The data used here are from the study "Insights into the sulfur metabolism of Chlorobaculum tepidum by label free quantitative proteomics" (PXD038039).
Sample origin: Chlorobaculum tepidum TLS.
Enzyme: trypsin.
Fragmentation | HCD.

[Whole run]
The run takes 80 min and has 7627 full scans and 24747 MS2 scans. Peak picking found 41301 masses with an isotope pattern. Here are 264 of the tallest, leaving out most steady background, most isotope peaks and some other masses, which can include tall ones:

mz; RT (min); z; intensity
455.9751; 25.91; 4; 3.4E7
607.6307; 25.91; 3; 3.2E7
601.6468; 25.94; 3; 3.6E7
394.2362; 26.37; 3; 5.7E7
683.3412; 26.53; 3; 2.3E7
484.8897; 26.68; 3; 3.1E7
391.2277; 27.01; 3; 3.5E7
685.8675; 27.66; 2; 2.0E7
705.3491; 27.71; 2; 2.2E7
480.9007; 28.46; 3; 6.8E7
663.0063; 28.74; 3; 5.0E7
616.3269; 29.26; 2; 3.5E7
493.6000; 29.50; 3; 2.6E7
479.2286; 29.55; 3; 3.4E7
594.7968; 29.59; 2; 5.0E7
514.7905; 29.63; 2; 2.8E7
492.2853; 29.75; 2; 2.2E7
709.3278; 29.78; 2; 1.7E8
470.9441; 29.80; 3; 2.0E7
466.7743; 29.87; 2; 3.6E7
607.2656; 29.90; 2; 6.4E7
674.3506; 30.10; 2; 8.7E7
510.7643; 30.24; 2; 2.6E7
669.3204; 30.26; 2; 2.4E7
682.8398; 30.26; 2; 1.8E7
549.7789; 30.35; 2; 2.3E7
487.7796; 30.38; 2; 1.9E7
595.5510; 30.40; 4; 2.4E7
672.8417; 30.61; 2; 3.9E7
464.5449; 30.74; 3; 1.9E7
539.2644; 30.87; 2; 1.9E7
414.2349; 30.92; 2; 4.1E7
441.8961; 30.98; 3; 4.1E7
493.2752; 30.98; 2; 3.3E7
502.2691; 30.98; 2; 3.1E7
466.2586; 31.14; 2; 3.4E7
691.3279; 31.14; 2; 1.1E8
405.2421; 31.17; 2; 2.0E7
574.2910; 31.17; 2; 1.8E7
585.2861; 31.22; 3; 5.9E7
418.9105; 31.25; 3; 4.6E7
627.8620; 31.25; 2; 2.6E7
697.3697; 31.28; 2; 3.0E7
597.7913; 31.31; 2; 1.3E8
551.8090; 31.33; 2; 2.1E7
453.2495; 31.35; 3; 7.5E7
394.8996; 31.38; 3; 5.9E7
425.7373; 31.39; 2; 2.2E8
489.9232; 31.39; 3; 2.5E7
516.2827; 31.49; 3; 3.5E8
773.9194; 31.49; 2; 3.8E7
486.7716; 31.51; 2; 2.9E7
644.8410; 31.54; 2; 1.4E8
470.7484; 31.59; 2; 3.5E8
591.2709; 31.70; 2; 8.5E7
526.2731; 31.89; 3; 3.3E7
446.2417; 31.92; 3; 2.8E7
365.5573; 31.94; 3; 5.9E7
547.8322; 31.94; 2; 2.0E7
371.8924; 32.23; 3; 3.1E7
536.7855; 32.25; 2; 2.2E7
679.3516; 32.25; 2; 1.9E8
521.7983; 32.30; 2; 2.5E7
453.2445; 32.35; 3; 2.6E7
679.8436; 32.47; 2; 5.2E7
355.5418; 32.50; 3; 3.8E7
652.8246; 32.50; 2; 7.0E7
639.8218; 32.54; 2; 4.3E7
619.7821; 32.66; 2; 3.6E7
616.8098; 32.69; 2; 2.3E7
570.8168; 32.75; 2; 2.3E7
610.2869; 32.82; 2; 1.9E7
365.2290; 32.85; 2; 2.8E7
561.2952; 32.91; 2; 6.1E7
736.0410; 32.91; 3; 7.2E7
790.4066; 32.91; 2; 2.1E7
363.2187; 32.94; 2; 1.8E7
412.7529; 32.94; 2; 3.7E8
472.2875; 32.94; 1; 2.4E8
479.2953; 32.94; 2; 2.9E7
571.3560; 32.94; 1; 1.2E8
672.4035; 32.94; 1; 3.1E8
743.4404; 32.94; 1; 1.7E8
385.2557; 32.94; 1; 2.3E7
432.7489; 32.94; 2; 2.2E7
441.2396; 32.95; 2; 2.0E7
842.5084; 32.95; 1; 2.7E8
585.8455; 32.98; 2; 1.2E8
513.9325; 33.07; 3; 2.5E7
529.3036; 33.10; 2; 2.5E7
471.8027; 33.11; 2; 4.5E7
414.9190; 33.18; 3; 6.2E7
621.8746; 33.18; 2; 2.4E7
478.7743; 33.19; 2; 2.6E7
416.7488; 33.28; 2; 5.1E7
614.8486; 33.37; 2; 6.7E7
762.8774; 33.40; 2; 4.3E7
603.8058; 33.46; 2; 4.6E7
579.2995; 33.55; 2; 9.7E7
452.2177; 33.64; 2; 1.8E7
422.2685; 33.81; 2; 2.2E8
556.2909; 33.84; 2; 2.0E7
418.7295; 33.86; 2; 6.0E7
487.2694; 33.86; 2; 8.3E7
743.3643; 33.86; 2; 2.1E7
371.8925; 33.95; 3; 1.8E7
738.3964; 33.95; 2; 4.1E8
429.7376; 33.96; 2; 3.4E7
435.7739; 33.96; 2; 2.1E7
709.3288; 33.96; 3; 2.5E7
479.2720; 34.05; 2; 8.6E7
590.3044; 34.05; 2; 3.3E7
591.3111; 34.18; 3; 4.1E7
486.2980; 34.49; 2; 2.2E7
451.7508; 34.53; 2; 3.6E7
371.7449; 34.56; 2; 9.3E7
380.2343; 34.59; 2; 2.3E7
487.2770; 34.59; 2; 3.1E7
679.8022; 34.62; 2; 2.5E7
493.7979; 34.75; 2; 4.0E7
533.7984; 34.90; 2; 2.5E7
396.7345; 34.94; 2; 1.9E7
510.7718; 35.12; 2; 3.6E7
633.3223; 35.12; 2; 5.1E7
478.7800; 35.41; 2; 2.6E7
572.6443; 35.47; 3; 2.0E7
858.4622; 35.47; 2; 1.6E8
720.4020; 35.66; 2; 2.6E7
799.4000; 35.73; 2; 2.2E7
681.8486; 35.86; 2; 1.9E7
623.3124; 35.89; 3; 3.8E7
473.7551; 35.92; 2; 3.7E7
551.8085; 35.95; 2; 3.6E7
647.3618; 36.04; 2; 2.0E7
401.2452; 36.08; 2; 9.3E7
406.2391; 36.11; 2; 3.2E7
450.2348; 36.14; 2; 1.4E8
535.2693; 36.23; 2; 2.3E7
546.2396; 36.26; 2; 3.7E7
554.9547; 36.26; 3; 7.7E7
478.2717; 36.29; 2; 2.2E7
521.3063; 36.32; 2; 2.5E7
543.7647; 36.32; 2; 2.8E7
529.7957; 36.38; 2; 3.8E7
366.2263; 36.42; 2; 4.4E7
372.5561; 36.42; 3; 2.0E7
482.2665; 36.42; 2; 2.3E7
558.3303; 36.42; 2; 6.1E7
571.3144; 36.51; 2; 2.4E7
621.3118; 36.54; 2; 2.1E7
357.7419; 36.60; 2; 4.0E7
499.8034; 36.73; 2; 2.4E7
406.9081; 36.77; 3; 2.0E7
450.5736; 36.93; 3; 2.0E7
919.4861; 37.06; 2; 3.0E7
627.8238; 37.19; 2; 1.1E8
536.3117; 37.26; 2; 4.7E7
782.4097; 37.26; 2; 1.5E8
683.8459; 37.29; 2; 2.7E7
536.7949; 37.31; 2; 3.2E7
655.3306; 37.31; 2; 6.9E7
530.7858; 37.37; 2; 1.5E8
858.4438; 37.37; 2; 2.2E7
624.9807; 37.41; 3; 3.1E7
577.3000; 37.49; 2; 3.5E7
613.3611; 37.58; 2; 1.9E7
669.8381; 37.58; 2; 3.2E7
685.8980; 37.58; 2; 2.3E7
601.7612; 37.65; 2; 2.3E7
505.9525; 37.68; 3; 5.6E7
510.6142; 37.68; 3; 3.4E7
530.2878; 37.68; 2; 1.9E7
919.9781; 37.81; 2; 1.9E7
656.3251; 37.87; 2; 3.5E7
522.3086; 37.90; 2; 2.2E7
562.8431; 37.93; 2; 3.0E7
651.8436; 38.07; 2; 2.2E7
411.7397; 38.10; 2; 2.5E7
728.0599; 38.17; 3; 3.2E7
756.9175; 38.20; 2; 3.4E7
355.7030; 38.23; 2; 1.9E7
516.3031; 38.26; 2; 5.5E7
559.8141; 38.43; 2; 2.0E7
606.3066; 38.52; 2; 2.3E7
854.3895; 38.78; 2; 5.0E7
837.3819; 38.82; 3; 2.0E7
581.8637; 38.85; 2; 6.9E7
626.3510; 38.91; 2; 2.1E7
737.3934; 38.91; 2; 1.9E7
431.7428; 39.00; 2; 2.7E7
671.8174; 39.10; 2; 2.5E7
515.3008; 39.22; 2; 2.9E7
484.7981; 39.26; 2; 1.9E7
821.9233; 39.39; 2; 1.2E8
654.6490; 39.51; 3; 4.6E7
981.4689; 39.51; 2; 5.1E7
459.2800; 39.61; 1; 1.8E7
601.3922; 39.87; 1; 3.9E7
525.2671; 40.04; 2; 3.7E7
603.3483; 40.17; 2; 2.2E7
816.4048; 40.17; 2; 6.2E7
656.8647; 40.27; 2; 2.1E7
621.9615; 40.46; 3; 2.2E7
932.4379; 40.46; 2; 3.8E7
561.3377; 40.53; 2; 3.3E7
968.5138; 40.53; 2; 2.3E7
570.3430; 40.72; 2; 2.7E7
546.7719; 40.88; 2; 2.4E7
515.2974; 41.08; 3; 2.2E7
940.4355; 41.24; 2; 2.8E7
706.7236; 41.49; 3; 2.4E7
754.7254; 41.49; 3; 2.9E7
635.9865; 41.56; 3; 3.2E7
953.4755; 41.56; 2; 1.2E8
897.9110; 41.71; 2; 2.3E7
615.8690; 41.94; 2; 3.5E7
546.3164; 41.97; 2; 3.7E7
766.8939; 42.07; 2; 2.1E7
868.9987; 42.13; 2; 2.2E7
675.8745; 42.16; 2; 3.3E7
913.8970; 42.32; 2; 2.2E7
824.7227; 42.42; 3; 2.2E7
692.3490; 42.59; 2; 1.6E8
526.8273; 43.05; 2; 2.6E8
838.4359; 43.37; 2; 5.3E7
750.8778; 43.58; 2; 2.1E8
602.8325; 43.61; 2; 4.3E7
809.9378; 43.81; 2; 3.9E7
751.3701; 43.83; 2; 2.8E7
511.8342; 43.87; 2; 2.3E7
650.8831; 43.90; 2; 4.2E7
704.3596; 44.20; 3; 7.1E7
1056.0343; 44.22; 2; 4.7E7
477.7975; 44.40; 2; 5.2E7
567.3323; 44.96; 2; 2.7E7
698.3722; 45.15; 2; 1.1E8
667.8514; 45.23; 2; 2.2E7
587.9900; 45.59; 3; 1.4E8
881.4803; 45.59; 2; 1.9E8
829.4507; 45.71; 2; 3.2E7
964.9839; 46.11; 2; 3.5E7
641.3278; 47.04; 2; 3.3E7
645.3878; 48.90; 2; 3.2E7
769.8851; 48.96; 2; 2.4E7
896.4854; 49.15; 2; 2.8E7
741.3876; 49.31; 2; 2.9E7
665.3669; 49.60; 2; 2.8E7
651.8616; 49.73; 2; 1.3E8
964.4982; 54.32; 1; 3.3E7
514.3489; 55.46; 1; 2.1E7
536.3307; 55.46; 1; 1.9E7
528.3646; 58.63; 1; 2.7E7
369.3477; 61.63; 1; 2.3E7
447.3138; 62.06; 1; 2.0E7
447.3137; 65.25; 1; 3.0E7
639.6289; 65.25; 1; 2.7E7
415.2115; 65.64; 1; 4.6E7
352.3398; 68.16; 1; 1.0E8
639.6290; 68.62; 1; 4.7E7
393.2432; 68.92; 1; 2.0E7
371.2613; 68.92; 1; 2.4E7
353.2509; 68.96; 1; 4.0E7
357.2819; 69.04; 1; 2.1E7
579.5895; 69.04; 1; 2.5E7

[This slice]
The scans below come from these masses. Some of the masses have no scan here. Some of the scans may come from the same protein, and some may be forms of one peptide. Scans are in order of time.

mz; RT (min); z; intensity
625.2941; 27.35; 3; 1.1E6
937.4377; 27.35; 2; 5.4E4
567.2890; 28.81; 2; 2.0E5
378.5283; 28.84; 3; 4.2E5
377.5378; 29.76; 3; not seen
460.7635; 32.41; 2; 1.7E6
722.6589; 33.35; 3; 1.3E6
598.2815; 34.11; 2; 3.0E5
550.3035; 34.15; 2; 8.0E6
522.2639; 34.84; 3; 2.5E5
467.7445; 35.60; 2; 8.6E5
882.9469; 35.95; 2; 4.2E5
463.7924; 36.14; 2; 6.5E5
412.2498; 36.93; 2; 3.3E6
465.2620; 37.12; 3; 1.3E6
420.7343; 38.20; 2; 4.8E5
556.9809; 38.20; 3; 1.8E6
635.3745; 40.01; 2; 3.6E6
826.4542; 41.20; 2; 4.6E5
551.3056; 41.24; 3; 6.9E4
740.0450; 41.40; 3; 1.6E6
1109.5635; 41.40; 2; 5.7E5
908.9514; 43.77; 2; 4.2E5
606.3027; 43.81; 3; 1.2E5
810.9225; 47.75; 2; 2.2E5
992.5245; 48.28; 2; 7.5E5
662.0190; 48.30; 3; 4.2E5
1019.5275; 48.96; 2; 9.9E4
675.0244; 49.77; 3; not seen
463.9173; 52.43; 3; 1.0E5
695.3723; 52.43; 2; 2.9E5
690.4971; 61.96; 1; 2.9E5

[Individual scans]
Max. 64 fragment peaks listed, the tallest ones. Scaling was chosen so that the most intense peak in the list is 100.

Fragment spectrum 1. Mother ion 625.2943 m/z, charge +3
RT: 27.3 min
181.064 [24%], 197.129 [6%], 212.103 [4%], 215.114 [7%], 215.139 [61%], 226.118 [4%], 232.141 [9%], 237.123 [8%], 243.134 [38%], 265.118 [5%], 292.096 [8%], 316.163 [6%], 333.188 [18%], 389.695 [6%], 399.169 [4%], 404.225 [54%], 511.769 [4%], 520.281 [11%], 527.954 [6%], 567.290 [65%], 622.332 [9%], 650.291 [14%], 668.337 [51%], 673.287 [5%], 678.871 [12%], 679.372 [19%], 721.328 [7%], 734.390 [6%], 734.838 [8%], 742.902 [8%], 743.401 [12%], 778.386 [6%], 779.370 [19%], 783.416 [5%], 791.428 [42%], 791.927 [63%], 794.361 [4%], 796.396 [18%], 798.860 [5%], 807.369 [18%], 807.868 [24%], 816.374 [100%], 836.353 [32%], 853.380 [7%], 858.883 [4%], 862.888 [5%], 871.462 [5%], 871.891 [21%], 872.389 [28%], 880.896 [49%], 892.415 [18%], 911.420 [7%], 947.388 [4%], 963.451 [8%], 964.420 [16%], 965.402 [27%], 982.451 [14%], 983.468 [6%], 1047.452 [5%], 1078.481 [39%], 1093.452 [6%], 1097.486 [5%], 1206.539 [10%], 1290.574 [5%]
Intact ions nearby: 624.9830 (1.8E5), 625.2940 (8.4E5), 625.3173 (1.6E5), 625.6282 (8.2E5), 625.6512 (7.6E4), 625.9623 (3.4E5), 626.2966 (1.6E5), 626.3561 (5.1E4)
Ions assigned: 232.14: y(2) +GR | 333.19: y(3) +T | 404.23: y(4) +A | 567.29: y(5) +Y | 668.34: y(6) +T | 796.40: y(7) +Q | 911.42: y(8) +D | 982.45: y(9) +A | 1097.49: y(10) +D | 734.84: y(13)(2+) +NRT | 816.37: y(14)(2+) +Y | 880.90: y(15)(2+) +E | 243.13: b(2) +IE | 892.42: b(7) | 963.45: b(8) +A | 1078.48: b(9) +D | 1206.54: b(10) +Q | 215.11: y(2)-NH3 | 316.16: y(3)-NH3 | 778.39: y(7)-H2O | 779.37: y(7)-NH3 | 389.70: y(7)-H2O(2+) | 807.37: y(14)-H2O(2+) | 807.87: y(14)-NH3(2+) | 871.89: y(15)-H2O(2+) | 872.39: y(15)-NH3(2+) | 215.14: a(2) | 237.12: int. TY-CO | 265.12: int. TY
Proposed peptides:
  IEYNRTDADQTYATGR (99%)

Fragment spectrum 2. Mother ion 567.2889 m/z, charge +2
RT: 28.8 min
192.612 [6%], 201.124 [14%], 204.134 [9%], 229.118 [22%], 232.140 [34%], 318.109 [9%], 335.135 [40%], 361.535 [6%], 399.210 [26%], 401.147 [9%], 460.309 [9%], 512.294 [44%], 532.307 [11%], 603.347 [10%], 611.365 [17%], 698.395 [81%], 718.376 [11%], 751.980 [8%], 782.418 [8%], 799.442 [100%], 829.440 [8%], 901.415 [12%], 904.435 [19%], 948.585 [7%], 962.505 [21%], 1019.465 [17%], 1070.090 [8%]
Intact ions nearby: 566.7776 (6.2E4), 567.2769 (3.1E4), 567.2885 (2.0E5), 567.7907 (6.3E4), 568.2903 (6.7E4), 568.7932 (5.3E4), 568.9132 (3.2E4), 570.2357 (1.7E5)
Ions assigned: 399.21: y(3) +SHR | 512.29: y(4) +I | 611.37: y(5) +V | 698.40: y(6) +S | 799.44: y(7) +T | 962.51: y(8) +Y | 335.14: b(3) +NGY | 782.42: y(7)-NH3 | 318.11: b(3)-NH3 | 201.12: int. IS
Proposed peptides:
  NGYTSVISHR (99%)

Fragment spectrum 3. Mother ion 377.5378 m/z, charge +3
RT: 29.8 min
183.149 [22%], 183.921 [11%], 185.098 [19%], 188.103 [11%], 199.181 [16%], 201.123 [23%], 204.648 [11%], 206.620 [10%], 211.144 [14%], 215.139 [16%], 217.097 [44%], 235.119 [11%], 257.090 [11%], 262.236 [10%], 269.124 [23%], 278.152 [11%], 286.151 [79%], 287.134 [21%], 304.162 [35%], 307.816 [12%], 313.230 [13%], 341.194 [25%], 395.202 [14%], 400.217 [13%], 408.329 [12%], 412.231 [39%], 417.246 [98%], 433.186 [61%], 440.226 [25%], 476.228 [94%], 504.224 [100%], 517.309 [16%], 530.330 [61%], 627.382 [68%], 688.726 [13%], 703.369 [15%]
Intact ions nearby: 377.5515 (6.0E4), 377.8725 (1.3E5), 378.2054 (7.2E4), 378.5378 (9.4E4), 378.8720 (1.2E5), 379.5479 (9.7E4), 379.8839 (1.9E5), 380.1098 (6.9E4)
Ions assigned: 304.16: y(2) +ER | 417.25: y(3) +I | 530.33: y(4) +L | 627.38: y(5) +P | 286.15: b(2) +RE | 433.19: b(3) +M[+15.9949] | 217.10: b(3)(2+) | 504.22: b(4) +A | 287.13: y(2)-NH3 | 400.22: y(3)-NH3 | 269.12: b(2)-NH3 | 440.23: b(4)-CH4SO | 476.23: a(4) | 183.15: int. PL-CO | 211.14: int. PL
Proposed peptides:
  REM[+15.9949]APLIER (99%)

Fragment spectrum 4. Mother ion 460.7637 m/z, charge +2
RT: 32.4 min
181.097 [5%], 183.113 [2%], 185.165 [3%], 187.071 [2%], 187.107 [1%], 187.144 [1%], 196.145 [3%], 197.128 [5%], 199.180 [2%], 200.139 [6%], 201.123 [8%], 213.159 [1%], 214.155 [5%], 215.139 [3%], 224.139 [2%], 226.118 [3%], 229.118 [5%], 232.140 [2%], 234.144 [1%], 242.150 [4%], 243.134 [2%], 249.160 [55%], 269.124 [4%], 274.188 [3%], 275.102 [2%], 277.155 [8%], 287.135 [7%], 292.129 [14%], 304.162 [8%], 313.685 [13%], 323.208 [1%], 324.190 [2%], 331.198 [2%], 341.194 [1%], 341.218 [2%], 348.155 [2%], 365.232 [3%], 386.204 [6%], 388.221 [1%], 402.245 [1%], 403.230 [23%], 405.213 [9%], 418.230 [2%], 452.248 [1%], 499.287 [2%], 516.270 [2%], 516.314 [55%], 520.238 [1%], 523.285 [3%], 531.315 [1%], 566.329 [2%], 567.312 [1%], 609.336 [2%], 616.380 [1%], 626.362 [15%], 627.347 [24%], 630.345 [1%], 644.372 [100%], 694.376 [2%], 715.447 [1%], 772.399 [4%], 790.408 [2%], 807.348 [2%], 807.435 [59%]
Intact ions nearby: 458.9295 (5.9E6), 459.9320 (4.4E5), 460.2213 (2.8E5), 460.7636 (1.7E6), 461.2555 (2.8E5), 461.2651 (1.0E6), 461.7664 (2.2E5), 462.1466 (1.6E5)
Ions assigned: 304.16: y(2) +ER | 403.23: y(3) +V | 516.31: y(4) +I | 644.37: y(5) +Q | 807.44: y(6) +Y | 277.16: b(2) +IY | 405.21: b(3) +Q | 287.14: y(2)-NH3 | 386.20: y(3)-NH3 | 499.29: y(4)-NH3 | 626.36: y(5)-H2O | 627.35: y(5)-NH3 | 313.69: y(5)-H2O(2+) | 790.41: y(6)-NH3 | 249.16: a(2) | 452.25: parent-NH3(2+) | 185.17: int. IV-CO | 201.12: int. VE-CO | 213.16: int. IV | 214.16: int. QI-CO | 229.12: int. VE | 242.15: int. QI | 292.13: int. YQ | 341.22: int. QIV
Proposed peptides:
  IYQIVER (99%)

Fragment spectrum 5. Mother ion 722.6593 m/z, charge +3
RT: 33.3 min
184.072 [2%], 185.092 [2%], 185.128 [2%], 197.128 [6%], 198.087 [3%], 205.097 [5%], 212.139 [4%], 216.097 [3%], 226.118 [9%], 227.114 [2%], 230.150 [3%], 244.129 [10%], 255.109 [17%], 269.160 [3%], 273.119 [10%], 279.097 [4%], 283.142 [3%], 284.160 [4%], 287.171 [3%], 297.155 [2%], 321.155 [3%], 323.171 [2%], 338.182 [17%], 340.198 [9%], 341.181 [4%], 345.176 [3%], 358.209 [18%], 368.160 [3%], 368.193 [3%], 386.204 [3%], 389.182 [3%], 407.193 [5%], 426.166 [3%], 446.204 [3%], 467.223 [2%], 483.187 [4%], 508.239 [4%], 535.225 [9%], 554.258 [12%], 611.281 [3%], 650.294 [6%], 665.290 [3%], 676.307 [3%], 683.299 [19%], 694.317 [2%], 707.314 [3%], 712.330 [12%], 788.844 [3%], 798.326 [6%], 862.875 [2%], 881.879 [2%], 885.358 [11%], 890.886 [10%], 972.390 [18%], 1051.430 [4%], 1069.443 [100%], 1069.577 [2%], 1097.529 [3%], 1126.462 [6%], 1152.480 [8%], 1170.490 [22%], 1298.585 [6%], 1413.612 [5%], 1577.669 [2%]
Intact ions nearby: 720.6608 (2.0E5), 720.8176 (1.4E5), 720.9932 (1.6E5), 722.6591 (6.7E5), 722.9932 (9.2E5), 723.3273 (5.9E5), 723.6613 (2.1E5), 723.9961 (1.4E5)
Ions assigned: 338.18: y(2) +YR | 467.22: y(3) +E | 554.26: y(4) +S | 683.30: y(5) +E | 798.33: y(6) +D | 885.36: y(7) +S | 972.39: y(8) +S | 1069.44: y(9) +P | 535.23: y(9)(2+) | 1170.49: y(10) +T | 1298.59: y(11) +K | 1413.61: y(12) +D | 707.31: y(12)(2+) | 788.84: y(13)(2+) +Y | 890.89: y(15)(2+) +GF | 216.10: b(3) +AGS | 273.12: b(4) +G | 386.20: b(5) +I | 1097.53: b(11) | 321.16: y(2)-NH3 | 665.29: y(5)-H2O | 1051.43: y(9)-H2O | 1152.48: y(10)-H2O | 881.88: y(15)-H2O(2+) | 198.09: b(3)-H2O | 255.11: b(4)-H2O | 368.19: b(5)-H2O | 676.31: b(14)-NH3(2+) | 358.21: a(5) | 185.09: int. PS | 205.10: int. GF | 212.14: int. KT-H2O | 230.15: int. KT | 244.13: int. DK | 279.10: int. YD | 345.18: int. DKT | 368.16: int. GFY | 407.19: int. YDK | 426.17: int. FYD | 483.19: int. GFYD | 508.24: int. YDKT
Proposed peptides:
  AGSGIGFYDKTPSSDESEYR (99%)

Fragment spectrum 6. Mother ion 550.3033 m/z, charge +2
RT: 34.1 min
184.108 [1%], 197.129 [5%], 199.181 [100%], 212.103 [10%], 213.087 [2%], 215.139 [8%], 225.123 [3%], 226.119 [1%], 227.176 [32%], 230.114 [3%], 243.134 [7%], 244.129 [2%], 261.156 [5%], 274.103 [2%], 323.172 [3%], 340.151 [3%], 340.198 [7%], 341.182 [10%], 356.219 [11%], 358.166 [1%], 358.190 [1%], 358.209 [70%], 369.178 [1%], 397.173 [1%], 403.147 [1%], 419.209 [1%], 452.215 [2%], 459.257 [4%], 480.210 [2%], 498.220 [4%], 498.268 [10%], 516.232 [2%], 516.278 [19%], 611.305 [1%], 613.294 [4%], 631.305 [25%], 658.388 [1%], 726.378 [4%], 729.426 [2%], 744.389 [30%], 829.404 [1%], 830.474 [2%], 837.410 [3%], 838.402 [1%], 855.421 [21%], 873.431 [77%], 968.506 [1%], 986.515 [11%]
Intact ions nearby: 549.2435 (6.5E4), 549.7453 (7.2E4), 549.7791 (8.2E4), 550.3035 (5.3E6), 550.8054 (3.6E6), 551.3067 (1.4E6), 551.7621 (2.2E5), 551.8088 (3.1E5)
Ions assigned: 261.16: y(2) +NK | 358.21: y(3) +P | 459.26: y(4) +T | 516.28: y(5) +G | 631.31: y(6) +D | 744.39: y(7) +L | 873.43: y(8) +E | 986.52: y(9) +I | 227.18: b(2) +LI | 356.22: b(3) +E | 244.13: y(2)-NH3 | 340.20: y(3)-H2O | 341.18: y(3)-NH3 | 498.27: y(5)-H2O | 613.29: y(6)-H2O | 726.38: y(7)-H2O | 855.42: y(8)-H2O | 968.51: y(9)-H2O | 199.18: a(2) | 184.11: int. PN-CO | 212.10: int. PN | 215.14: int. IE-CO | 225.12: int. IE-H2O | 243.13: int. IE | 274.10: int. DGT
Proposed peptides:
  LIELDGTPNK (99%)

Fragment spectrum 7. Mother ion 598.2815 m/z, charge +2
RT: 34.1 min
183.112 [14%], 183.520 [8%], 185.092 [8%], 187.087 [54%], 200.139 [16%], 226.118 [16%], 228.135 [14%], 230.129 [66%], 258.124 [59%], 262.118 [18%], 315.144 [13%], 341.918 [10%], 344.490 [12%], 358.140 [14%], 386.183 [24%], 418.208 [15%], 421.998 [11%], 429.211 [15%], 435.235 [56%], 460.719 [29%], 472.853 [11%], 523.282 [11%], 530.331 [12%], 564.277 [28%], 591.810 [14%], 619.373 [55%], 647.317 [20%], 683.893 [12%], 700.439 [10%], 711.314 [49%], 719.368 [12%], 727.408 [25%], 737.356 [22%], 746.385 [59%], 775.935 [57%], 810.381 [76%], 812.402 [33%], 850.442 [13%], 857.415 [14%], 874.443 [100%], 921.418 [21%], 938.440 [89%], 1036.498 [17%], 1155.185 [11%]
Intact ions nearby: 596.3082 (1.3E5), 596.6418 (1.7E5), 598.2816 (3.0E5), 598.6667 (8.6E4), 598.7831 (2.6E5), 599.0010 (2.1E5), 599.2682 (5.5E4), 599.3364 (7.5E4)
Ions assigned: 435.24: y(3) +PYR | 564.28: y(4) +E | 711.31: y(5) +M[+15.9949] | 810.38: y(6) +V | 938.44: y(7) +Q | 258.12: b(2) +AW | 386.18: b(3) +Q | 418.21: y(3)-NH3 | 647.32: y(5)-CH4SO | 746.39: y(6)-CH4SO | 874.44: y(7)-CH4SO | 921.42: y(7)-NH3 | 460.72: y(7)-H2O(2+) | 230.13: a(2) | 200.14: int. QV-CO | 228.14: int. QV | 315.14: int. WQ
Proposed peptides:
  AWQVM[+15.9949]EPYR (99%)

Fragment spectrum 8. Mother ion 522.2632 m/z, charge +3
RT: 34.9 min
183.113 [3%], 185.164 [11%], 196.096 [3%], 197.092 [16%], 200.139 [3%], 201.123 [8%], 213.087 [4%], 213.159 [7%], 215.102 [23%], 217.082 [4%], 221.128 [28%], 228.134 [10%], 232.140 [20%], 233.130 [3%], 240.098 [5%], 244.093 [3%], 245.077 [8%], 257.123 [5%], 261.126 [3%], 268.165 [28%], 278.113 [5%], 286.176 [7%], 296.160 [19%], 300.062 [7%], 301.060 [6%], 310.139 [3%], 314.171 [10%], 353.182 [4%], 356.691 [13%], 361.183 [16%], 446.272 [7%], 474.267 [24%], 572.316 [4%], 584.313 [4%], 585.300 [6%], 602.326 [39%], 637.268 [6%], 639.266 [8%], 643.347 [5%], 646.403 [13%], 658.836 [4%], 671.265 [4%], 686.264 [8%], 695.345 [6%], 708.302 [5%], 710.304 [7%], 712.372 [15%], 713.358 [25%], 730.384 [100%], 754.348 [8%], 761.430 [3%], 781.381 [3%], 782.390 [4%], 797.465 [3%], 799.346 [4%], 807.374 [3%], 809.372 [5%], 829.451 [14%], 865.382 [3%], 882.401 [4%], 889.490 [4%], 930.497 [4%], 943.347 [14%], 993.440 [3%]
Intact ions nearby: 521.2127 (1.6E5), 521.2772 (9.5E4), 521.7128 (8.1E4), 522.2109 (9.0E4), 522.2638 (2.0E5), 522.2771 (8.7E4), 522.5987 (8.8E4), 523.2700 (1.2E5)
Ions assigned: 646.40: y(5) | 761.43: y(6) +D | 889.49: y(7) +Q | 658.84: y(11)(2+) | 221.13: a(2)
Proposed peptides:
  TFPDNTQDPVRFK (80%)

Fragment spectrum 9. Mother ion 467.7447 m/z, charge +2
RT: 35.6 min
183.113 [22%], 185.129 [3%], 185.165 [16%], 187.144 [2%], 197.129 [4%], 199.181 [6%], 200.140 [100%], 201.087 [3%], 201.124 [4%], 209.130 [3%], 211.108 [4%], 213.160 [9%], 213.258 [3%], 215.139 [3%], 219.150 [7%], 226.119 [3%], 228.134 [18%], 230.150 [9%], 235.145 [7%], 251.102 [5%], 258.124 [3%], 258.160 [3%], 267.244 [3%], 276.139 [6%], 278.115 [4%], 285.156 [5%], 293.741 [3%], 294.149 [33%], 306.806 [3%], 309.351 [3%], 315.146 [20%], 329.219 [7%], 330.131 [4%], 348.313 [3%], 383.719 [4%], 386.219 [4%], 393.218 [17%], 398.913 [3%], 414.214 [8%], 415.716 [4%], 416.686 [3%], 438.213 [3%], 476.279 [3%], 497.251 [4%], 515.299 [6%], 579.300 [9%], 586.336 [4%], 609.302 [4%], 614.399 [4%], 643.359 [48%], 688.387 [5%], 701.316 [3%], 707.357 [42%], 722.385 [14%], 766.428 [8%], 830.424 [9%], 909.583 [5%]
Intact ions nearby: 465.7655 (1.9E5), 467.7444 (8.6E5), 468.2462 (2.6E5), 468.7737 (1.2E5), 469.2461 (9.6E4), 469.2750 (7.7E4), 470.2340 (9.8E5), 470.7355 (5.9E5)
Ions assigned: 294.15: y(2) +M[+15.9949]K | 393.22: y(3) +V | 579.30: y(4) +W | 707.36: y(6) +GA | 228.13: b(2) +NL | 285.16: b(3) +G | 230.15: y(2)-CH4SO | 276.14: y(2)-H2O | 329.22: y(3)-CH4SO | 515.30: y(4)-CH4SO | 586.34: y(5)-CH4SO | 643.36: y(6)-CH4SO | 211.11: b(2)-NH3 | 200.14: a(2) | 258.12: int. AW | 315.15: int. GAW | 414.21: int. GAWV
Proposed peptides:
  NLGAWVM[+15.9949]K (99%)

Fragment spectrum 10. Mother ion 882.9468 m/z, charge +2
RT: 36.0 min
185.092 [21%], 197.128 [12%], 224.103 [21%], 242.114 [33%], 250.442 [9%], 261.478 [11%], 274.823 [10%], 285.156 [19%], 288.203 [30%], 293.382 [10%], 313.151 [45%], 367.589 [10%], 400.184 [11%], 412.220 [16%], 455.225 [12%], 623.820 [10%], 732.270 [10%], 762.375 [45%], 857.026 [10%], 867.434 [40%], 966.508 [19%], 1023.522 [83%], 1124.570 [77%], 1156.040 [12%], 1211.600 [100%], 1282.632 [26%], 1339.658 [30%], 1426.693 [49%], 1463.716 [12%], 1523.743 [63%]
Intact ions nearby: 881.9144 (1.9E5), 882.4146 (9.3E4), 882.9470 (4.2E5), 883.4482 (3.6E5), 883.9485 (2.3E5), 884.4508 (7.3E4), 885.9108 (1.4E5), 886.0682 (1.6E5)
Ions assigned: no assignments
Proposed peptides: no reliable match

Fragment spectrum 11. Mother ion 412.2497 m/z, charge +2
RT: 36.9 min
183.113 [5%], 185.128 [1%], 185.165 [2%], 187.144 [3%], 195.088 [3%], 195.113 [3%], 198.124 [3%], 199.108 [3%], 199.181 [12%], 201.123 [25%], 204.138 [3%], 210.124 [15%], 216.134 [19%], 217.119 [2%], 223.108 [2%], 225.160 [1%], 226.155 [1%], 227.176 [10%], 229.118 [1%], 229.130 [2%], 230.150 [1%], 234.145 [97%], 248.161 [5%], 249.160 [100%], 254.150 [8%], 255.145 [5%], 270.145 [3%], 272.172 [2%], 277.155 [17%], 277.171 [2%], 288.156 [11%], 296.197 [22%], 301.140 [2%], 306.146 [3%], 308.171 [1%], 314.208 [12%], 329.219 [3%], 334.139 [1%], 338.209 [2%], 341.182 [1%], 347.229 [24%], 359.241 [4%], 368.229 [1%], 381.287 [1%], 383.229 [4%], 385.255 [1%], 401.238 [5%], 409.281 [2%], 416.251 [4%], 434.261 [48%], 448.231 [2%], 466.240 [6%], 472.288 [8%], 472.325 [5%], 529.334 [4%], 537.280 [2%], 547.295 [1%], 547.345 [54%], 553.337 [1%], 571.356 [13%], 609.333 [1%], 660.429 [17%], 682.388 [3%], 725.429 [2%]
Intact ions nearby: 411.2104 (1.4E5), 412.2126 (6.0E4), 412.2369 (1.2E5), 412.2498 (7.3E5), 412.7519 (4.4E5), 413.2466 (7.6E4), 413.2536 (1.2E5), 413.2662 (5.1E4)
Ions assigned: 234.15: y(2) +SK | 347.23: y(3) +I | 434.26: y(4) +S | 547.35: y(5) +I | 660.43: y(6) +L | 277.16: b(2) +YL | 216.13: y(2)-H2O | 217.12: y(2)-NH3 | 329.22: y(3)-H2O | 416.25: y(4)-H2O | 529.33: y(5)-H2O | 249.16: a(2) | 183.11: int. IS-H2O | 199.18: int. LI-CO | 201.12: int. IS | 227.18: int. LI | 270.15: int. SIS-H2O | 288.16: int. SIS | 296.20: int. LIS-H2O | 314.21: int. LIS | 401.24: int. ISIS
Proposed peptides:
  YLISISK (99%)

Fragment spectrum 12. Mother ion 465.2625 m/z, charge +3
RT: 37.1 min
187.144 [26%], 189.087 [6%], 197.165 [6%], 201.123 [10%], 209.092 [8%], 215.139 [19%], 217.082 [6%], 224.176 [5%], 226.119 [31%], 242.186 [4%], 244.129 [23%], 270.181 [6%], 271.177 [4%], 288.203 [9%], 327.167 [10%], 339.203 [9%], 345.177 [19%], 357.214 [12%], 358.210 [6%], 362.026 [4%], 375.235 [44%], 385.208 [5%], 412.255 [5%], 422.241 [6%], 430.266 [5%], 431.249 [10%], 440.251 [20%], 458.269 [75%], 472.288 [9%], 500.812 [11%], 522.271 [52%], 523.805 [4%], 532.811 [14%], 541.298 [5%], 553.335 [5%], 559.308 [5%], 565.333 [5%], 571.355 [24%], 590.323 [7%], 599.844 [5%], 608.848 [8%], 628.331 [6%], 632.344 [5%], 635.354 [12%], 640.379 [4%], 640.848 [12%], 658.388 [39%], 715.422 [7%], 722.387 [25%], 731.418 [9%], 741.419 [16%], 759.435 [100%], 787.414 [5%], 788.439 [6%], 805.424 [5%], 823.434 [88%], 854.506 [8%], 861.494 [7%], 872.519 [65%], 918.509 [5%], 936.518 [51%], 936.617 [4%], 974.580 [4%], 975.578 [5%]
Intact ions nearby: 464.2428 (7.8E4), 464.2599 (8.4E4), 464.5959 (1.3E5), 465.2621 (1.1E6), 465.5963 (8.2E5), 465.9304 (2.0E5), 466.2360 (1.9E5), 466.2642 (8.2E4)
Ions assigned: 288.20: y(2) +LR | 375.24: y(3) +S | 522.27: y(4) +M[+15.9949] | 635.35: y(5) +L | 722.39: y(6) +S | 823.43: y(7) +T | 936.52: y(8) +L | 532.81: y(9)(2+) +K | 590.32: y(10)(2+) +D | 640.85: y(11)(2+) +T | 215.14: b(2) +IT | 271.18: y(2)-NH3 | 358.21: y(3)-NH3 | 458.27: y(4)-CH4SO | 571.36: y(5)-CH4SO | 658.39: y(6)-CH4SO | 759.44: y(7)-CH4SO | 805.42: y(7)-H2O | 872.52: y(8)-CH4SO | 918.51: y(8)-H2O | 500.81: y(9)-CH4SO(2+) | 523.81: y(9)-H2O(2+) | 608.85: y(11)-CH4SO(2+) | 440.25: b(4)-H2O | 553.34: b(5)-H2O | 741.42: b(7)-H2O | 854.51: b(8)-H2O | 187.14: a(2) | 189.09: int. TS | 201.12: int. SL | 217.08: int. TD | 242.19: int. KL | 244.13: int. DK | 327.17: int. TDK-H2O | 345.18: int. TDK | 357.21: int. DKL | 430.27: int. KLTS
Proposed peptides:
  ITDKLTSLM[+15.9949]SLR (99%)

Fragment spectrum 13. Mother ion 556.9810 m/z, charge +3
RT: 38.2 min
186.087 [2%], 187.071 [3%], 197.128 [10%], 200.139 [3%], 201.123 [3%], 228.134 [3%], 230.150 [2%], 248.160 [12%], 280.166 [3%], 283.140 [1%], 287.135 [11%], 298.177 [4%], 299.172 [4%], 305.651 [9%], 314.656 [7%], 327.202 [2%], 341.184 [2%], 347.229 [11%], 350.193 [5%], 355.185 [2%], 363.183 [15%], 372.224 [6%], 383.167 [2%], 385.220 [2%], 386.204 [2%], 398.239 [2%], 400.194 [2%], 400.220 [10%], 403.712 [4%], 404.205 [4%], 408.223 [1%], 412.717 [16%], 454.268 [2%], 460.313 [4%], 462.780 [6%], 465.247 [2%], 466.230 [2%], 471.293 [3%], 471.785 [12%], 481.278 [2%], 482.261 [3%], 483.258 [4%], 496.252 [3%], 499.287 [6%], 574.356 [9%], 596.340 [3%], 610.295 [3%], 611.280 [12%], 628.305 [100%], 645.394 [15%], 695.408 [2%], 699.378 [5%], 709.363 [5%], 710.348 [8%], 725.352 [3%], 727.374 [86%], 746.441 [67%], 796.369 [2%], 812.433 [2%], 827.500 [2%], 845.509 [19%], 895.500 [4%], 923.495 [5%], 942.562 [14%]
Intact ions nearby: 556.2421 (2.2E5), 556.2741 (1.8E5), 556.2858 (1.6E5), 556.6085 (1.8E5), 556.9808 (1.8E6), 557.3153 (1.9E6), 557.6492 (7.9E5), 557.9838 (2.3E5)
Ions assigned: 248.16: y(2) +TK | 347.23: y(3) +V | 460.31: y(4) +I | 574.36: y(5) +N | 645.39: y(6) +A | 746.44: y(7) +T | 845.51: y(8) +V | 942.56: y(9) +P | 471.79: y(9)(2+) | 400.19: b(3) +QDR | 628.31: b(5) +LD | 314.66: b(5)(2+) | 727.37: b(6) +V | 412.72: b(7)(2+) +P | 923.50: b(8) +V | 230.15: y(2)-H2O | 827.50: y(8)-H2O | 462.78: y(9)-H2O(2+) | 383.17: b(3)-NH3 | 496.25: b(4)-NH3 | 610.30: b(5)-H2O | 611.28: b(5)-NH3 | 305.65: b(5)-H2O(2+) | 709.36: b(6)-H2O | 710.35: b(6)-NH3 | 355.19: b(6)-H2O(2+) | 403.71: b(7)-H2O(2+) | 404.21: b(7)-NH3(2+) | 699.38: a(6) | 895.50: a(8) | 186.09: int. AN | 197.13: int. VP | 200.14: int. NI-CO | 201.12: int. VT | 228.13: int. NI | 280.17: int. PVT-H2O | 287.14: int. TAN | 298.18: int. PVT | 299.17: int. ANI | 327.20: int. NIV | 385.22: int. DRL | 386.20: int. VTAN | 398.24: int. ANIV | 400.22: int. TANI | 483.26: int. PVTAN | 596.34: int. PVTANI
Proposed peptides:
  QDRLDVPVTANIVTK (99%)

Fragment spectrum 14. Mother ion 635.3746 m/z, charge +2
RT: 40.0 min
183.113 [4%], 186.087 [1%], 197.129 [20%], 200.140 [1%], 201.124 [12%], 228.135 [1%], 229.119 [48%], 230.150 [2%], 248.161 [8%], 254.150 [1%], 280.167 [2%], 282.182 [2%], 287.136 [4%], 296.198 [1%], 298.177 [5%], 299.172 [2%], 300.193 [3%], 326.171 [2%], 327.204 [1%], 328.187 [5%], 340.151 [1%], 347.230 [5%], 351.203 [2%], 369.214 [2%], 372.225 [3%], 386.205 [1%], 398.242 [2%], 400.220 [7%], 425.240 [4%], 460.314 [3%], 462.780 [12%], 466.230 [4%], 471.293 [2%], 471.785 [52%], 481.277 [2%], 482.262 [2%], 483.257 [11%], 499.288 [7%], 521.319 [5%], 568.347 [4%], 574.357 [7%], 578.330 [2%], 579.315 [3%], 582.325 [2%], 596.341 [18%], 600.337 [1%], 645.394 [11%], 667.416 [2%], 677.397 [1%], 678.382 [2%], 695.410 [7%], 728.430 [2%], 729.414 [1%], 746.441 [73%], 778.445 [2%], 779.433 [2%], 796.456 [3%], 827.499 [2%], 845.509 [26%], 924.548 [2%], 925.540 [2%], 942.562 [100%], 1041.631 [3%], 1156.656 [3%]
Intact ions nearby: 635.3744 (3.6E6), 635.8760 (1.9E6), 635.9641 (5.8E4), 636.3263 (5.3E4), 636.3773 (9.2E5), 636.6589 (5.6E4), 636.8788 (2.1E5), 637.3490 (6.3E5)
Against scan 13, this peptide measures about 399.19 Da lighter. Shared peaks include that scan's y(3), y(4), y(5), y(6), y(7), y(8), y(9) and y(9)(2+). Shifted by that mass: that scan's b(5) to 229.12 (b(2) here), b(6) to 328.19 (b(3) here).
Ions assigned: 248.16: y(2) +TK | 347.23: y(3) +V | 460.31: y(4) +I | 574.36: y(5) +N | 645.39: y(6) +A | 746.44: y(7) +T | 845.51: y(8) +V | 942.56: y(9) +P | 471.79: y(9)(2+) | 1041.63: y(10) +V | 521.32: y(10)(2+) | 1156.66: y(11) +D | 229.12: b(2) +LD | 328.19: b(3) +V | 425.24: b(4) +P | 230.15: y(2)-H2O | 728.43: y(7)-H2O | 729.41: y(7)-NH3 | 827.50: y(8)-H2O | 924.55: y(9)-H2O | 925.54: y(9)-NH3 | 462.78: y(9)-H2O(2+) | 678.38: b(7)-H2O | 201.12: a(2) | 300.19: a(3) | 186.09: int. AN | 197.13: int. VP | 200.14: int. NI-CO | 228.14: int. NI | 280.17: int. PVT-H2O | 287.14: int. TAN | 296.20: int. VPV | 298.18: int. PVT | 299.17: int. ANI | 327.20: int. NIV | 369.21: int. PVTA | 386.21: int. VTAN | 398.24: int. ANIV | 400.22: int. TANI | 483.26: int. PVTAN | 596.34: int. PVTANI
Proposed peptides:
  LDVPVTANIVTK (99%)

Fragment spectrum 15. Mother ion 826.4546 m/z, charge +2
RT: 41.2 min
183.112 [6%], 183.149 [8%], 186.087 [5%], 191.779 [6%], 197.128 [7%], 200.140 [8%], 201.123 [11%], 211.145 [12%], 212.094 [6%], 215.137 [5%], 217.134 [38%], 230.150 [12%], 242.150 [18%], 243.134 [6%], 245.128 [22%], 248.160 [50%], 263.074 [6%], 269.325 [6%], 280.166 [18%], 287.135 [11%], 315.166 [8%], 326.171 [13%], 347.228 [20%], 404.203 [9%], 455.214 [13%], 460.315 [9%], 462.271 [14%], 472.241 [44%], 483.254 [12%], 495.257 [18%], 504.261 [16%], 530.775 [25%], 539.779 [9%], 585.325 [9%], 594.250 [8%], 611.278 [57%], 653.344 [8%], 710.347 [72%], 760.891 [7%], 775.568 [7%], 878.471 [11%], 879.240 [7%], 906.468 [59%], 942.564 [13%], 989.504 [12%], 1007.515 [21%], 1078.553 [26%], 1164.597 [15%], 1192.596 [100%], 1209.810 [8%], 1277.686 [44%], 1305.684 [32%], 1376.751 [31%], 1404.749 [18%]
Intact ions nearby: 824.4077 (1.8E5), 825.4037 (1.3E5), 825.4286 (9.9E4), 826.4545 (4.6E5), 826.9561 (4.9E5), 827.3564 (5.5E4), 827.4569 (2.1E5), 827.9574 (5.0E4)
Against scan 13, the neutral mass is about 17.03 Da lighter. The peaks in common include scan 13's y(2), y(3), y(4) and y(9). Shifted by that mass, divided by the ion's charge: that scan's b(5) to 611.28, b(6) to 710.35, b(7)(2+) to 404.20, b(8) to 906.47.
Ions assigned: 248.16: y(2) +TK | 347.23: y(3) +V | 460.32: y(4) +I | 942.56: y(9) | 611.28: b(5) | 710.35: b(6) +V | 404.20: b(7)(2+) +P | 906.47: b(8) +V | 1007.52: b(9) +T | 504.26: b(9)(2+) | 1078.55: b(10) +A | 539.78: b(10)(2+) | 1192.60: b(11) +N | 1305.68: b(12) +I | 653.34: b(12)(2+) | 1404.75: b(13) +V | 230.15: y(2)-H2O | 594.25: b(5)-NH3 | 989.50: b(9)-H2O | 495.26: b(9)-H2O(2+) | 530.78: b(10)-H2O(2+) | 878.47: a(8) | 1164.60: a(11) | 1277.69: a(12) | 1376.75: a(13) | 183.11: int. VT-H2O | 186.09: int. AN | 197.13: int. VP | 201.12: int. VT | 287.14: int. TAN | 483.25: int. PVTAN
Proposed peptides:
  [-17.0265]-QDRLDVPVTANIVTK (99%)

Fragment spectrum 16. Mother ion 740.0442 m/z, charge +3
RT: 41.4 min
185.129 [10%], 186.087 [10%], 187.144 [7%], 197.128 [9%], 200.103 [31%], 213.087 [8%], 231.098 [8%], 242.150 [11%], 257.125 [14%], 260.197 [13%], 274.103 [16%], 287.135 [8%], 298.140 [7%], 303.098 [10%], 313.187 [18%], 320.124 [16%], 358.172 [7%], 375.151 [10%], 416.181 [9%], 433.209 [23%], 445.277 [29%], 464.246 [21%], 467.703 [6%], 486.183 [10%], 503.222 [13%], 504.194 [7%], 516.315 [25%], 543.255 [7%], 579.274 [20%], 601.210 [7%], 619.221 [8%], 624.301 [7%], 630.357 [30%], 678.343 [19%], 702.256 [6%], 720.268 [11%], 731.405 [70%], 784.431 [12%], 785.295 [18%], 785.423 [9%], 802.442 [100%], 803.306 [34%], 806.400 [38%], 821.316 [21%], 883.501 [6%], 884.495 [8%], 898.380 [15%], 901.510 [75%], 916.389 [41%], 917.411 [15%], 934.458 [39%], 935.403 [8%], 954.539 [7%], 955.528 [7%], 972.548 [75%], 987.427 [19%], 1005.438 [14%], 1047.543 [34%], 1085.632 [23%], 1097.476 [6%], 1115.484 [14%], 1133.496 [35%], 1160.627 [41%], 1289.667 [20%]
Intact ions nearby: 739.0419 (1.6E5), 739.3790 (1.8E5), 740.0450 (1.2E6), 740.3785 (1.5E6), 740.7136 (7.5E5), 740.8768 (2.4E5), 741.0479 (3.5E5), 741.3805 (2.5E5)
Ions assigned: 260.20: y(2) +IK | 445.28: y(4) +GQ | 516.32: y(5) +A | 630.36: y(6) +N | 731.41: y(7) +T | 802.44: y(8) +A | 901.51: y(9) +V | 972.55: y(10) +A | 1085.63: y(11) +I | 274.10: b(3) +SGE | 375.15: b(4) +T | 504.19: b(5) +E | 619.22: b(6) +D | 720.27: b(7) +T | 821.32: b(8) +T | 1005.44: b(10) +IA | 1133.50: b(11) +Q | 784.43: y(8)-H2O | 785.42: y(8)-NH3 | 883.50: y(9)-H2O | 954.54: y(10)-H2O | 955.53: y(10)-NH3 | 486.18: b(5)-H2O | 601.21: b(6)-H2O | 702.26: b(7)-H2O | 803.31: b(8)-H2O | 916.39: b(9)-H2O | 987.43: b(10)-H2O | 1115.48: b(11)-H2O | 185.13: int. IA | 186.09: int. NA | 200.10: int. AQ | 213.09: int. ET-H2O | 231.10: int. ET | 242.15: int. QI | 257.13: int. AGQ | 287.14: int. ATN | 313.19: int. IAQ | 358.17: int. ATNA
Proposed peptides:
  SGETEDTTIAQIAVATNAGQIK (99%)

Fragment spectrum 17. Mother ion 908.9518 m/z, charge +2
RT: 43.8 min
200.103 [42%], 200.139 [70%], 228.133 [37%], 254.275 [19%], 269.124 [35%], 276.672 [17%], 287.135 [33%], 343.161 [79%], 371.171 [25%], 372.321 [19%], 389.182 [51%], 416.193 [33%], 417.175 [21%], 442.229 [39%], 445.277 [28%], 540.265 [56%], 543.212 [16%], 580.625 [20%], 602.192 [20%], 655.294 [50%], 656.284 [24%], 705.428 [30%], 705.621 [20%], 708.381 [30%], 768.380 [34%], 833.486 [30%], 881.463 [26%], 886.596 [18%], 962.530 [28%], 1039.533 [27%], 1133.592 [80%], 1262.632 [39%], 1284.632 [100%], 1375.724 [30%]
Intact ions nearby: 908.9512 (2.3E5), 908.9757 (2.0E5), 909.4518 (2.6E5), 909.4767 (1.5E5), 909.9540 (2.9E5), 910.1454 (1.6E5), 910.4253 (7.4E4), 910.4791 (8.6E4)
Ions assigned: 540.27: y(4) | 655.29: y(5) +D | 768.38: y(6) +L | 881.46: y(7) +L | 1039.53: y(9) +SA | 1284.63: y(12) +GST | 200.10: b(2) +QA | 287.14: b(3) +S | 269.12: b(3)-H2O | 416.19: b(4)-H2O | 417.18: b(4)-NH3
Proposed peptides:
  QASFVGSTSALLDYTEK (99%)

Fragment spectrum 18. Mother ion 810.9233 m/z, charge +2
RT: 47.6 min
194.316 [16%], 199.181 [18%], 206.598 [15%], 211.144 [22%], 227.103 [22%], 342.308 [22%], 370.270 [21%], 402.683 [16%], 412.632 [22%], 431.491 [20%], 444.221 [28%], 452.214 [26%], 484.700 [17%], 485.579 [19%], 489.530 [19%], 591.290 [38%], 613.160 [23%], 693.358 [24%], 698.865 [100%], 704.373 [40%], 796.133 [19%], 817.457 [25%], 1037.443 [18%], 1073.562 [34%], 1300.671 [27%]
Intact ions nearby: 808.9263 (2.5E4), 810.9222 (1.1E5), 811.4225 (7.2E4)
Ions assigned: 444.22: y(4) | 591.29: y(5) +F | 704.37: y(6) +I | 817.46: y(7) +I | 698.87: y(12)(2+) | 211.14: int. IP | 227.10: int. PE | 452.21: int. PPEQ | 693.36: int. PPEQQI
Proposed peptides:
  [-17.0265]-QIPPEQQIIFGPDR (90%)

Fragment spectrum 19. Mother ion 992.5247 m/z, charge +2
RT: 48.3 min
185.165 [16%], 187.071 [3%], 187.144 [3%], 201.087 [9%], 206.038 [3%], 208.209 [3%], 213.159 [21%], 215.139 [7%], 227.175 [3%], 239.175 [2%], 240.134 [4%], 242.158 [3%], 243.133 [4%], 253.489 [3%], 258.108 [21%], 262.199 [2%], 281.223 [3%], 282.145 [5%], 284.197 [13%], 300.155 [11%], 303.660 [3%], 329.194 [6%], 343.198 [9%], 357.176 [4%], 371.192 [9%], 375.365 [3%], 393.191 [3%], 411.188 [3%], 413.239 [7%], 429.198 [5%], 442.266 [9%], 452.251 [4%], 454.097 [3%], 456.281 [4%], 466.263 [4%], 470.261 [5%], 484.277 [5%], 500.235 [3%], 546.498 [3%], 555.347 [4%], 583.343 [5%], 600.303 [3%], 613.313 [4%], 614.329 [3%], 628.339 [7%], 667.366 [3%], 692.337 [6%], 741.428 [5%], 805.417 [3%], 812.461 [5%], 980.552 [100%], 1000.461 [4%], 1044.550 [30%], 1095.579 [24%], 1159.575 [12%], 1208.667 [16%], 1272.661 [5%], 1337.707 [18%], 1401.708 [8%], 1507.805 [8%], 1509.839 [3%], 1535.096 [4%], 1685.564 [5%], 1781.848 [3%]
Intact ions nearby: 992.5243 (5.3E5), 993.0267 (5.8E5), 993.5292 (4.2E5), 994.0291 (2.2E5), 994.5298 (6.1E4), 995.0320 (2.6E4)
Ions assigned: 393.19: y(3) +AM[+15.9949]R | 692.34: y(6) +GLE | 805.42: y(7) +L | 1044.55: y(10) +PAA | 1159.58: y(11) +D | 1272.66: y(12) +I | 1401.71: y(13) +E | 213.16: b(2) +LV | 284.20: b(3) +A | 413.24: b(4) +E | 470.26: b(5) +G | 583.34: b(6) +I | 329.19: y(3)-CH4SO | 628.34: y(6)-CH4SO | 741.43: y(7)-CH4SO | 812.46: y(8)-CH4SO | 980.55: y(10)-CH4SO | 1095.58: y(11)-CH4SO | 1208.67: y(12)-CH4SO | 1337.71: y(13)-CH4SO | 1507.81: y(15)-CH4SO | 452.25: b(5)-H2O | 185.17: a(2) | 442.27: a(5) | 555.35: a(6) | 240.13: int. PAA | 258.11: int. AEG | 282.15: int. VAE-H2O | 300.16: int. VAE | 357.18: int. VAEG | 371.19: int. AEGI | 429.20: int. EGIE
Proposed peptides:
  LVAEGIEIDPAALGLEAM[+15.9949]R (99%)

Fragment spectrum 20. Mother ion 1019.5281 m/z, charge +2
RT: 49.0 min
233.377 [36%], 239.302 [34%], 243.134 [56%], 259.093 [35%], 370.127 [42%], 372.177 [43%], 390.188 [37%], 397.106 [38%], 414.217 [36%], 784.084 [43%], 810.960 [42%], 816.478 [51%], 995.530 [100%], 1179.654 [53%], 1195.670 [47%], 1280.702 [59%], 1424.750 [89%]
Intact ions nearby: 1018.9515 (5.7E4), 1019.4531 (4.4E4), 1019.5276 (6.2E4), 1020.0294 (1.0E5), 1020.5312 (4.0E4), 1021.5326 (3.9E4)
Ions assigned: no assignments
Proposed peptides: unassigned

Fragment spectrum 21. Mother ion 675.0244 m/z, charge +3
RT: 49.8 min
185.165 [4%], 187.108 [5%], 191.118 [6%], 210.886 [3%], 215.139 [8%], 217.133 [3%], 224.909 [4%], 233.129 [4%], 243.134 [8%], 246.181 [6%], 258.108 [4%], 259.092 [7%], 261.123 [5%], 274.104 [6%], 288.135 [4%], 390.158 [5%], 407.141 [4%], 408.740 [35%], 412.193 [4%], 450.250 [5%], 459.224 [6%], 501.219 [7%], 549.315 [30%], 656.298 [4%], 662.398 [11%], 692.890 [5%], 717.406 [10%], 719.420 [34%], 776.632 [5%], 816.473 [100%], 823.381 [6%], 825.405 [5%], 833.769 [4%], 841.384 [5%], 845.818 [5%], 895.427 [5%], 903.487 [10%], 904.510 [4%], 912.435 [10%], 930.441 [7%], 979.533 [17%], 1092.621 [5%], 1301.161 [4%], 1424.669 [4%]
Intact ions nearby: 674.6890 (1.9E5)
Ions assigned: 549.32: y(5) | 662.40: y(6) +I | 719.42: y(7) +G | 816.47: y(8) +P | 408.74: y(8)(2+) | 979.53: y(9) +Y | 1092.62: y(10) +L | 243.13: b(2) +IE | 501.22: b(4) +EE | 930.44: b(9) | 912.44: b(9)-H2O | 215.14: a(2) | 233.13: int. YP-CO | 259.09: int. EE | 261.12: int. YP
Proposed peptides:
  IEEELGSTALYPGIGAFRV picked at isotope +1 (90%)

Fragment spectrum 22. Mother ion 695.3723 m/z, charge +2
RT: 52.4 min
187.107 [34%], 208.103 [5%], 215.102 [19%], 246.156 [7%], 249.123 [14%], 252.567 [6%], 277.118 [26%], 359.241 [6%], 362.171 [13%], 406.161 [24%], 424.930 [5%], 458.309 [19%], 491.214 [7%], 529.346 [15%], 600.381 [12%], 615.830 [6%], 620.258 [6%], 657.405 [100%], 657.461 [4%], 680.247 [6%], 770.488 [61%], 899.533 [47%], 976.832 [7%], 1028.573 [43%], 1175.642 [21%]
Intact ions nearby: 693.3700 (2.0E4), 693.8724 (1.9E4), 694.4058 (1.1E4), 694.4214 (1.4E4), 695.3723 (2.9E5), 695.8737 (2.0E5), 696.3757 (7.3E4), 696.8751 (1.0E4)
Ions assigned: 246.16: y(2) +AR | 359.24: y(3) +L | 458.31: y(4) +V | 529.35: y(5) +A | 600.38: y(6) +A | 657.41: y(7) +G | 770.49: y(8) +L | 899.53: y(9) +E | 1028.57: y(10) +E | 1175.64: y(11) +F | 215.10: b(2) +DV | 362.17: b(3) +F | 491.21: b(4) +E | 620.26: b(5) +E | 187.11: a(2) | 249.12: int. FE-CO | 277.12: int. FE | 406.16: int. FEE
Proposed peptides:
  DVFEELGAAVLAR (99%)

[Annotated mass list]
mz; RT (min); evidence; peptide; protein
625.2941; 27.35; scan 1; IEYNRTDADQTYATGR; Ferric siderophore receptor, putative, TonB receptor family (Q8KB41)
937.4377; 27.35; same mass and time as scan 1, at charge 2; IEYNRTDADQTYATGR; Ferric siderophore receptor, putative, TonB receptor family (Q8KB41)
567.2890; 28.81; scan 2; NGYTSVISHR; eno2
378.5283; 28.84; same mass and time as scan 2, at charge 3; NGYTSVISHR; eno2
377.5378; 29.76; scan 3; REM[+15.9949]APLIER; Uncharacterized protein (Q8KAK9)
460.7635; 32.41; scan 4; IYQIVER; Uncharacterized protein (Q8KAK9)
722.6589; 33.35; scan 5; AGSGIGFYDKTPSSDESEYR; Ferric siderophore receptor, putative, TonB receptor family (Q8KB41)
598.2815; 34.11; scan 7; AWQVM[+15.9949]EPYR; Uncharacterized protein (Q8KAK9)
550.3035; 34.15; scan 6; LIELDGTPNK; eno2
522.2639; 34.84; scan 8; TFPDNTQDPVRFK (uncertain); Uncharacterized protein (Q8KAK9), if the peptide is right
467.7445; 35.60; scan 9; NLGAWVM[+15.9949]K; nadA
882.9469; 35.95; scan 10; unassigned; -
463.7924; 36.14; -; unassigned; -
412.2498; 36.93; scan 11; YLISISK; Cytochrome c-555, membrane-bound (Q8KG95)
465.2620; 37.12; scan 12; ITDKLTSLM[+15.9949]SLR; Ferric siderophore receptor, putative, TonB receptor family (Q8KB41)
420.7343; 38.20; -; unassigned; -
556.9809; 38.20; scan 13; QDRLDVPVTANIVTK; Ferric siderophore receptor, putative, TonB receptor family (Q8KB41)
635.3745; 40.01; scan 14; LDVPVTANIVTK; Ferric siderophore receptor, putative, TonB receptor family (Q8KB41)
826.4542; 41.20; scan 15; [-17.0265]-QDRLDVPVTANIVTK; Ferric siderophore receptor, putative, TonB receptor family (Q8KB41)
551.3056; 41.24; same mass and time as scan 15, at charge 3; [-17.0265]-QDRLDVPVTANIVTK; Ferric siderophore receptor, putative, TonB receptor family (Q8KB41)
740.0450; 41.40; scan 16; SGETEDTTIAQIAVATNAGQIK; eno2
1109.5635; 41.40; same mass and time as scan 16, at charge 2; SGETEDTTIAQIAVATNAGQIK; eno2
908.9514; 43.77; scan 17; QASFVGSTSALLDYTEK; nadA
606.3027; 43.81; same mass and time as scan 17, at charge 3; QASFVGSTSALLDYTEK; nadA
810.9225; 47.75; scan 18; [-17.0265]-QIPPEQQIIFGPDR; nadA
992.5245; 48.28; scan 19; LVAEGIEIDPAALGLEAM[+15.9949]R; Uncharacterized protein (Q8KAK9)
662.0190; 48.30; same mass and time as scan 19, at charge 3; LVAEGIEIDPAALGLEAM[+15.9949]R; Uncharacterized protein (Q8KAK9)
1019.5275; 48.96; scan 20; unassigned; -
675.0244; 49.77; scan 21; IEEELGSTALYPGIGAFRV picked at isotope +1; eno2
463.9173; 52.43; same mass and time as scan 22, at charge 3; DVFEELGAAVLAR; Uncharacterized protein (Q8KAK9)
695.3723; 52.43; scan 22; DVFEELGAAVLAR; Uncharacterized protein (Q8KAK9)
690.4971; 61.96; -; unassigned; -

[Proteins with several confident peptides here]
- Scans 1, 5, 12, 13, 14 and 15: 5 peptides of Ferric siderophore receptor, putative, TonB receptor family (CT1953, Q8KB41). These scans cover residues 132-146, 261-280, 461-476 and 551-562 of its 844 residues.
- Scans 2, 6, 16 and 21: 4 peptides of Enolase 2 (eno2, Q8KG25). These scans cover residues 93-102, 369-400 and 419-437 of its 437 residues.
- Scans 3, 4, 7, 19 and 22: 5 peptides of Uncharacterized protein (CT2147, Q8KAK9). These scans cover residues 59-67, 121-127, 245-263, 266-274 and 344-356 of its 381 residues. Scan 8 may belong here too.
- Scans 9, 17 and 18: 3 peptides of Quinolinate synthase (nadA, Q8KEW2). These scans cover residues 151-172 and 221-237 of its 322 residues.